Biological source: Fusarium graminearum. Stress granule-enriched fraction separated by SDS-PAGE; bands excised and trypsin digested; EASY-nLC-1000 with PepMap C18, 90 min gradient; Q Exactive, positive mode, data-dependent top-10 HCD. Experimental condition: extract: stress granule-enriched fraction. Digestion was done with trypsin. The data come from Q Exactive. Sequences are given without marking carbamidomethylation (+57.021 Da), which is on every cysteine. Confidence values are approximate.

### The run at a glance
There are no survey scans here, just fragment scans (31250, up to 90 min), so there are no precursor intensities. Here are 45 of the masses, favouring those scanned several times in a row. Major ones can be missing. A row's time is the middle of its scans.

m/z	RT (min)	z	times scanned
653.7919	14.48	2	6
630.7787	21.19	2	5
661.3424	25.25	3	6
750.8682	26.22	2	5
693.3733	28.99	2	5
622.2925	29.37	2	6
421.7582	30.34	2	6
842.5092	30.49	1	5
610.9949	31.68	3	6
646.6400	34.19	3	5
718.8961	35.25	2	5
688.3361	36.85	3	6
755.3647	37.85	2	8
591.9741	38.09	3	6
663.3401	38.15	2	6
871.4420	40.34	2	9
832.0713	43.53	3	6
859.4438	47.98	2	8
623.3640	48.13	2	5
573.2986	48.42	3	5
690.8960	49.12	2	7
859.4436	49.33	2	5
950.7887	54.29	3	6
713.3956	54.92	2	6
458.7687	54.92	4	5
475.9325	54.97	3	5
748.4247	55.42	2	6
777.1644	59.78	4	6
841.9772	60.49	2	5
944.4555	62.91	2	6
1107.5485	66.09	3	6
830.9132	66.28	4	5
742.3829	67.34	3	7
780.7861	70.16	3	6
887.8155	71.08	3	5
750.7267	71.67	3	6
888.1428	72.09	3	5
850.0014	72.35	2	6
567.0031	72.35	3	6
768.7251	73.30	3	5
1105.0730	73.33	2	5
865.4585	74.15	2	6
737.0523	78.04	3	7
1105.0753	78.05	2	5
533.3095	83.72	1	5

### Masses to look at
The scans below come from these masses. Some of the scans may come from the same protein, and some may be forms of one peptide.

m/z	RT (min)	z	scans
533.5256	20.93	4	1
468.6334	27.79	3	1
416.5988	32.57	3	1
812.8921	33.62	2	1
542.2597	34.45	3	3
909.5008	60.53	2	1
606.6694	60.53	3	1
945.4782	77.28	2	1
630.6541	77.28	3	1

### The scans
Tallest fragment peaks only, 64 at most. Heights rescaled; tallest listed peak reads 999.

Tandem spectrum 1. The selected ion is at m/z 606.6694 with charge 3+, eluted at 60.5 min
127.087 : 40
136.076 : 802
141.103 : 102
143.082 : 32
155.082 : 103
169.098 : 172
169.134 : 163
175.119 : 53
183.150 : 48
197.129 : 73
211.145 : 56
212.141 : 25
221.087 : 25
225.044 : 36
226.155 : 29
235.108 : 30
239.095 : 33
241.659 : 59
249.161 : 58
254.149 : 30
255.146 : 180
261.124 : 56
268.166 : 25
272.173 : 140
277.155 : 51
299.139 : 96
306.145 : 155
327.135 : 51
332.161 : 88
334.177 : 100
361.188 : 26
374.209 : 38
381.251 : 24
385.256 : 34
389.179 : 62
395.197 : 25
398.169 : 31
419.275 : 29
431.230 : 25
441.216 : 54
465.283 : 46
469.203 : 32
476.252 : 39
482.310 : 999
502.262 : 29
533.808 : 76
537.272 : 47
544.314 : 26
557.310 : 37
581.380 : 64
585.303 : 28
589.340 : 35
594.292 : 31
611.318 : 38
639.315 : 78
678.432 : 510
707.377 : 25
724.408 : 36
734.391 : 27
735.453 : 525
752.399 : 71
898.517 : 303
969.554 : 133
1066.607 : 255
Proposed sequence: AAYYLGLPAYGPVPLPR
Conf.: 0.99
Ions assigned: 127.087 = GP-CO internal; 136.076 = immonium Y; 141.103 = PA-CO internal; 143.082 = b2+; 155.082 = GP internal; 169.098 = PA internal; 169.134 = PV-CO internal; 175.119 = y1+; 183.150 = LP-CO internal; 197.129 = PV internal; 211.145 = LP internal; 235.108 = AY internal; 241.659 = y4++; 249.161 = YL-CO internal; 254.149 = GPV internal; 255.146 = y2-NH3+; 268.166 = GLP internal; 272.173 = y2+; 277.155 = YL internal; 299.139 = YY-CO internal; 306.145 = b3+; 327.135 = YY internal; 332.161 = PAY internal; 334.177 = YLG internal; 381.251 = LGLP internal; 385.256 = y3+; 398.169 = AYY internal; 465.283 = y4-NH3+; 482.310 = y4+; 533.808 = y10++; 581.380 = y5+; 585.303 = PAYGPV internal; 611.318 = a6+; 639.315 = b6+; 678.432 = y6+; 724.408 = a7+; 734.391 = b7-H2O+; 735.453 = y7+; 752.399 = b7+; 898.517 = y8+; 969.554 = y9+; 1066.607 = y10+

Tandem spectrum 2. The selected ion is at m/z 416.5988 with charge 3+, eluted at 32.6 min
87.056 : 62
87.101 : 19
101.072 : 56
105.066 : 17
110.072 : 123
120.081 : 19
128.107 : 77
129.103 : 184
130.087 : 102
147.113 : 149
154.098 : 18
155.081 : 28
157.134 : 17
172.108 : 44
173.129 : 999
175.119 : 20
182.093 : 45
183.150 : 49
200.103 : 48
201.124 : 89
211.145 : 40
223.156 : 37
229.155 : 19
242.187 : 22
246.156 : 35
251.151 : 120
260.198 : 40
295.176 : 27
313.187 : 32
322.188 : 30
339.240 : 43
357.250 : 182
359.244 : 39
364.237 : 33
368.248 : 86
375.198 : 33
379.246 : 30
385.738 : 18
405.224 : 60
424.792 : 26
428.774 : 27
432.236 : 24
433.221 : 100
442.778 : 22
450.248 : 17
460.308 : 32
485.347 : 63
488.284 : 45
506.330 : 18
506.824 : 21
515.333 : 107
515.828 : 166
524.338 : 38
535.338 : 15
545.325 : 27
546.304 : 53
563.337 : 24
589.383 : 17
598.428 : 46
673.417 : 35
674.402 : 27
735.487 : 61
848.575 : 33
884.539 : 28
Proposed sequence: SIQALHLKPLK
Conf.: 0.99
Ions assigned: 101.072 = immonium Q; 110.072 = immonium H; 129.103 = y1-H2O+; 130.087 = y1-NH3+; 147.113 = y1+; 172.108 = QA-CO internal; 173.129 = a2+; 183.150 = PL-CO internal; 200.103 = QA internal; 201.124 = b2+; 211.145 = PL internal; 223.156 = LH-CO internal; 242.187 = y2-H2O+; 251.151 = LH internal; 260.198 = y2+; 313.187 = IQA internal; 322.188 = ALH internal; 339.240 = y3-H2O+; 357.250 = y3+; 364.237 = LHL internal; 368.248 = y6++; 379.246 = HLK internal; 424.792 = y7++; 450.248 = QALH internal; 460.308 = y8++; 485.347 = y4+; 515.828 = y9-NH3++; 524.338 = y9++; 598.428 = y5+; 735.487 = y6+; 848.575 = y7+

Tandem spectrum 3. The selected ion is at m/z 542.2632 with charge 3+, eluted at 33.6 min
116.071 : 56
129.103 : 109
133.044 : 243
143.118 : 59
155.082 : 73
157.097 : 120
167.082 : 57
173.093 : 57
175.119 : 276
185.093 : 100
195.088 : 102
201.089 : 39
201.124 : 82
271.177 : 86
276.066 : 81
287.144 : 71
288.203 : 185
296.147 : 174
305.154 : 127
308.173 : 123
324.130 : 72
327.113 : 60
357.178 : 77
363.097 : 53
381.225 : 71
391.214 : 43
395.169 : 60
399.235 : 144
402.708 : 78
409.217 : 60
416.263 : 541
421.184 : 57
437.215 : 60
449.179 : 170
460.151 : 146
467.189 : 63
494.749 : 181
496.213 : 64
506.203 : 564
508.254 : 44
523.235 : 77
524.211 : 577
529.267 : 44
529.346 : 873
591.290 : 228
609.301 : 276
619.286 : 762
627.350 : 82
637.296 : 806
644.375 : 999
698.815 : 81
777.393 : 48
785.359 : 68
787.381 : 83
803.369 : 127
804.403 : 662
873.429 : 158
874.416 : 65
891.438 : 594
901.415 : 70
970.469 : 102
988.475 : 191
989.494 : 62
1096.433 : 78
Proposed sequence: EAEHGIPSCDLQLR
Conf.: 0.99
Ions assigned: 133.044 = immonium C(cam); 157.097 = PS-CO internal; 167.082 = PS-H2O internal; 173.093 = a2+; 175.119 = y1+; 185.093 = PS internal; 195.088 = HG internal; 201.089 = b2+; 271.177 = y2-NH3+; 276.066 = CD internal; 288.203 = y2+; 308.173 = HGI internal; 324.130 = EHG internal; 357.178 = DLQ internal; 363.097 = SCD internal; 395.169 = AEHG internal; 399.235 = y3-NH3+; 402.708 = y6++; 416.263 = y3+; 437.215 = y7-H2O++; 449.179 = b4-H2O+; 460.151 = PSCD internal; 467.189 = b4+; 494.749 = y8++; 496.213 = a5+; 506.203 = b5-H2O+; 524.211 = b5+; 529.346 = y4+; 609.301 = a6+; 619.286 = b6-H2O+; 627.350 = y5-NH3+; 637.296 = b6+; 644.375 = y5+; 787.381 = y6-NH3+; 803.369 = b8-H2O+; 804.403 = y6+; 873.429 = y7-H2O+; 874.416 = y7-NH3+; 891.438 = y7+; 1096.433 = b10+

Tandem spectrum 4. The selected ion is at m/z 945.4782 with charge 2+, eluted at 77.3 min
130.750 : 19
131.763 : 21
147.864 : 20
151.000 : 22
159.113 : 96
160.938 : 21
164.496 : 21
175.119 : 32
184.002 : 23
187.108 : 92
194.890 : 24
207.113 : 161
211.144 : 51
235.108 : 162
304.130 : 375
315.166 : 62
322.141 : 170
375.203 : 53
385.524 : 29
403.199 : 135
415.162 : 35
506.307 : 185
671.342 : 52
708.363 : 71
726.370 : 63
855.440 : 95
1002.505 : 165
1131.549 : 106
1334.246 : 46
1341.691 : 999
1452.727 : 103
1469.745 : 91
Proposed sequence: SFSVQPLEFFSDFALR
Conf.: 0.99
Ions assigned: 159.113 = SV-CO internal; 175.119 = y1+; 187.108 = SV internal; 207.113 = a2+; 211.144 = PL internal; 235.108 = b2+; 304.130 = b3-H2O+; 315.166 = SVQ internal; 322.141 = b3+; 403.199 = b4-H2O+; 506.307 = y4+; 671.342 = y11++; 708.363 = y6+; 726.370 = y12-H2O++; 855.440 = y7+; 1002.505 = y8+; 1131.549 = y9+; 1341.691 = y11+; 1452.727 = y12-NH3+; 1469.745 = y12+

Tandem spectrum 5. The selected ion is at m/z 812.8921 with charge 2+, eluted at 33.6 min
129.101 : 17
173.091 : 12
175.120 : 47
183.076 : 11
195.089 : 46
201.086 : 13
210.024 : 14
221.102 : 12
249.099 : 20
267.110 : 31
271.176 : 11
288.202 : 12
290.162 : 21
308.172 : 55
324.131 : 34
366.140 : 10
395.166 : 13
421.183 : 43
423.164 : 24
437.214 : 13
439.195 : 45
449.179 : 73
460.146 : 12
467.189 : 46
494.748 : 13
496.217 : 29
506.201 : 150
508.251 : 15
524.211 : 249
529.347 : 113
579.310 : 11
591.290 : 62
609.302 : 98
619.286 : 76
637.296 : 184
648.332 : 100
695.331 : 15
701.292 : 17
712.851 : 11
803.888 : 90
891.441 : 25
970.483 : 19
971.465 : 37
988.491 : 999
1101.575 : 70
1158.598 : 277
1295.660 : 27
The same neutral mass as scan 3, in a different charge state and at about the same time. Shared peaks include scan 3's b4+, b5+, b6+, y1+, y2+, y4+, y7+ and y8++.
Proposed sequence: EAEHGIPSCDLQLR
Conf.: 0.99
Ions assigned: 173.091 = a2+; 175.120 = y1+; 183.076 = b2-H2O+; 195.089 = HG internal; 201.086 = b2+; 249.099 = EH-H2O internal; 267.110 = EH internal; 271.176 = y2-NH3+; 288.202 = y2+; 308.172 = HGI internal; 324.131 = EHG internal; 395.166 = AEHG internal; 437.214 = y7-H2O++; 439.195 = a4+; 449.179 = b4-H2O+; 467.189 = b4+; 494.748 = y8++; 496.217 = a5+; 506.201 = b5-H2O+; 524.211 = b5+; 529.347 = y4+; 609.302 = a6+; 619.286 = b6-H2O+; 637.296 = b6+; 648.332 = y11++; 701.292 = PSCDLQ internal; 712.851 = y12++; 803.888 = p-H2O++; 891.441 = y7+; 970.483 = y8-H2O+; 971.465 = y8-NH3+; 988.491 = y8+; 1101.575 = y9+; 1158.598 = y10+; 1295.660 = y11+

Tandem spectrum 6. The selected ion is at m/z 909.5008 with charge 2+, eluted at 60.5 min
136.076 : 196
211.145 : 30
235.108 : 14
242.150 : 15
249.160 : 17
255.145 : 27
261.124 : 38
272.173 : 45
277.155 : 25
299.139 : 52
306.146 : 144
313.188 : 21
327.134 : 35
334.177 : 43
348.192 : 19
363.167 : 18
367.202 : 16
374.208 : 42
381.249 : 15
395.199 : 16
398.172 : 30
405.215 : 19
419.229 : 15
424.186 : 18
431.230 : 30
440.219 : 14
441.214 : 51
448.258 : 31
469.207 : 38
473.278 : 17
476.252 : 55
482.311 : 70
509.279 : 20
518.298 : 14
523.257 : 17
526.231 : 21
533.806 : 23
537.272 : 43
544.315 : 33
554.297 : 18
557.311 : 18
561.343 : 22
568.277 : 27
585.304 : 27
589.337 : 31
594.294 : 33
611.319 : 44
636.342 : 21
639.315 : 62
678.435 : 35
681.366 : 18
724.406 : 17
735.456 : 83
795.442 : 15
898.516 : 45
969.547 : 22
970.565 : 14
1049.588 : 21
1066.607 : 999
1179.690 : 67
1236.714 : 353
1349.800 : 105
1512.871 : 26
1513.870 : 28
The same neutral mass as scan 1, at another charge and at about the same time. The peaks in common include that scan's y2+, y4+, y6+, y7+, y8+, y9+, y10+ and y10++.
Proposed sequence: AAYYLGLPAYGPVPLPR
Conf.: 0.99
Ions assigned: 136.076 = immonium Y; 211.145 = LP internal; 235.108 = AY internal; 249.160 = YL-CO internal; 255.145 = y2-NH3+; 272.173 = y2+; 277.155 = YL internal; 299.139 = YY-CO internal; 306.146 = b3+; 327.134 = YY internal; 334.177 = YLG internal; 381.249 = LGLP internal; 398.172 = AYY internal; 440.219 = YYL internal; 441.214 = a4+; 469.207 = b4+; 482.311 = y4+; 533.806 = y10++; 585.304 = PAYGPV internal; 611.319 = a6+; 639.315 = b6+; 678.435 = y6+; 735.456 = y7+; 898.516 = y8+; 969.547 = y9+; 1049.588 = y10-NH3+; 1066.607 = y10+; 1179.690 = y11+; 1236.714 = y12+; 1349.800 = y13+; 1512.871 = y14+; 1513.870 = y14+ 13C

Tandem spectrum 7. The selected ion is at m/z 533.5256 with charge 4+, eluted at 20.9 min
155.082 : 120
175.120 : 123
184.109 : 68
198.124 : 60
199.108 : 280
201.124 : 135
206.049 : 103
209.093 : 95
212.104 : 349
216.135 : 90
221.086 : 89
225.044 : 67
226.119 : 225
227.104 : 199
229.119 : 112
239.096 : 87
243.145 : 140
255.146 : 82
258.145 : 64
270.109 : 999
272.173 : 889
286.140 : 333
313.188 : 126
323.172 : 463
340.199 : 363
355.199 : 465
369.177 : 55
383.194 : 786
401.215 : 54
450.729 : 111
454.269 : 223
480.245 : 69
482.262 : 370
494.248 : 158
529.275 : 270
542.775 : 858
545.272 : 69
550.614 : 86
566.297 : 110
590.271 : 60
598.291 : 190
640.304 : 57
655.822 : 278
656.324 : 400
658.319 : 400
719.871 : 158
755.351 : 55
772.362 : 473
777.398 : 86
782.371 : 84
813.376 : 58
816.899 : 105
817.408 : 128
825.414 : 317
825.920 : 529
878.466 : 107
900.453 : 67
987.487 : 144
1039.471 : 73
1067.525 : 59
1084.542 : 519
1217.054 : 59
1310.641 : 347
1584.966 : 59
Proposed sequence: PGDLVPNKPEPSKNEQEPR
Conf.: 0.99
Ions assigned: 155.082 = b2+; 175.120 = y1+; 184.109 = PN-CO internal; 198.124 = SK-H2O internal; 199.108 = PE-CO internal; 201.124 = DL-CO internal; 209.093 = PE-H2O internal; 212.104 = PN internal; 216.135 = SK internal; 227.104 = PE internal; 229.119 = DL internal; 243.145 = NK internal; 255.146 = y2-NH3+; 270.109 = b3+; 272.173 = y2+; 286.140 = GDL internal; 313.188 = PSK internal; 340.199 = PNK internal; 355.199 = a4+; 383.194 = b4+; 401.215 = y3+; 450.729 = y7++; 454.269 = a5+; 480.245 = y12+++; 482.262 = b5+; 494.248 = y8++; 529.275 = y4+; 542.775 = y9++; 550.614 = y14+++; 566.297 = PNKPE internal; 598.291 = y10-H2O++; 640.304 = y5-H2O+; 655.822 = y11++; 656.324 = y11++ 13C; 658.319 = y5+; 719.871 = y12++; 772.362 = y6+; 816.899 = y14-NH3++; 825.414 = y14++; 825.920 = y14++ 13C; 900.453 = y7+; 987.487 = y8+; 1067.525 = y9-NH3+; 1084.542 = y9+; 1310.641 = y11+

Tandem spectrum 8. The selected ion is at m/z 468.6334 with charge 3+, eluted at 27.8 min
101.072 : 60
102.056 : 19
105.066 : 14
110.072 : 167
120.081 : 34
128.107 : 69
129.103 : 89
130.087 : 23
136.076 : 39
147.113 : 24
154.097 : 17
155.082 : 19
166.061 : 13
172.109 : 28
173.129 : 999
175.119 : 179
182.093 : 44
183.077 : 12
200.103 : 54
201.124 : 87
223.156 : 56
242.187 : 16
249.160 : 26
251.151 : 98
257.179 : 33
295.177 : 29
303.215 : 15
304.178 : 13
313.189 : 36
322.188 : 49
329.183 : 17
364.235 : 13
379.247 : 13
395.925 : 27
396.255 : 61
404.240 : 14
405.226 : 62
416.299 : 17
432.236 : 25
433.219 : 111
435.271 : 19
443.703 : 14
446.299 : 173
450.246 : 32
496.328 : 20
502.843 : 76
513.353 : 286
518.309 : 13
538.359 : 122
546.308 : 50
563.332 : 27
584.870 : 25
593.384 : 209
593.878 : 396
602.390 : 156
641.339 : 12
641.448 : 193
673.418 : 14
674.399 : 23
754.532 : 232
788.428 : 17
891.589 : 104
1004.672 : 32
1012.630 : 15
Relative to scan 2, this peptide measures about 156.10 Da heavier. Shared peaks include that scan's b2+. Shifted by that mass: scan 2's y1+ to 303.215 (y2+ here), y2+ to 416.299 (y3+ here), y3+ to 513.353 (y4+ here), y4+ to 641.448 (y5+ here), y5+ to 754.532 (y6+ here).
Proposed sequence: SIQALHLKPLKR
Conf.: 0.99
Ions assigned: 101.072 = immonium Q; 110.072 = immonium H; 172.109 = QA-CO internal; 173.129 = a2+; 175.119 = y1+; 200.103 = QA internal; 201.124 = b2+; 223.156 = LH-CO internal; 242.187 = LK internal; 251.151 = LH internal; 257.179 = y4++; 303.215 = y2+; 313.189 = IQA internal; 322.188 = ALH internal; 329.183 = b3+; 364.235 = LHL internal; 379.247 = HLK internal; 416.299 = y3+; 435.271 = ALHL internal; 446.299 = y7++; 450.246 = QALH internal; 496.328 = y4-NH3+; 502.843 = y8++; 513.353 = y4+; 538.359 = y9++; 593.878 = y10-NH3++; 602.390 = y10++; 641.448 = y5+; 754.532 = y6+; 891.589 = y7+; 1004.672 = y8+

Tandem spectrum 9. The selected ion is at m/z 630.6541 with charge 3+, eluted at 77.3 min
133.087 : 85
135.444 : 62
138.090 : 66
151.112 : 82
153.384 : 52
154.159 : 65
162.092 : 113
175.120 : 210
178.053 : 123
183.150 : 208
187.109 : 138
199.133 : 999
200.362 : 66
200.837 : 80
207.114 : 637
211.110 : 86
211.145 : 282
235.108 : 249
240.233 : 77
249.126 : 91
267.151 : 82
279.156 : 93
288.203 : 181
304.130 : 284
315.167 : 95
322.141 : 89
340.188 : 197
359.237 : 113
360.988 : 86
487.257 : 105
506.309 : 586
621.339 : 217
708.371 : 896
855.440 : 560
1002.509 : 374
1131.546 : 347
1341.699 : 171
The same neutral mass as scan 4, in a different charge state and at about the same time. Recurring here: scan 4's b3+, y1+, y4+, y6+, y7+, y8+, y9+ and y11+.
Proposed sequence: SFSVQPLEFFSDFALR
Conf.: 0.99
Ions assigned: 175.120 = y1+; 183.150 = PL-CO internal; 187.109 = SV internal; 207.114 = a2+; 211.145 = PL internal; 235.108 = b2+; 288.203 = y2+; 304.130 = b3-H2O+; 315.167 = SVQ internal; 322.141 = b3+; 340.188 = PLE internal; 359.237 = y3+; 487.257 = PLEF internal; 506.309 = y4+; 621.339 = y5+; 708.371 = y6+; 855.440 = y7+; 1002.509 = y8+; 1131.546 = y9+; 1341.699 = y11+

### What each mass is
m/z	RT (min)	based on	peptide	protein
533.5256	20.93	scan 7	PGDLVPNKPEPSKNEQEPR	RSM10
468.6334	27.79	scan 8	SIQALHLKPLKR	RSM10
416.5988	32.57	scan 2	SIQALHLKPLK	RSM10
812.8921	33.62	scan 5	EAEHGIPSCDLQLR	RSM10
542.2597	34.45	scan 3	EAEHGIPSCDLQLR	RSM10
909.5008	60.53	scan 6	AAYYLGLPAYGPVPLPR	RSM10
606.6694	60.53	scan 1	AAYYLGLPAYGPVPLPR	RSM10
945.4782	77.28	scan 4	SFSVQPLEFFSDFALR	RSM10
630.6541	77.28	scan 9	SFSVQPLEFFSDFALR	RSM10

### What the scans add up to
- Scans 1, 2, 3, 4, 5, 6, 7, 8 and 9: 6 peptides of Small ribosomal subunit protein uS10m (RSM10, Q4IJK2, Gibberella zeae). These scans cover residues 30-48 and 52-110 of its 236 residues.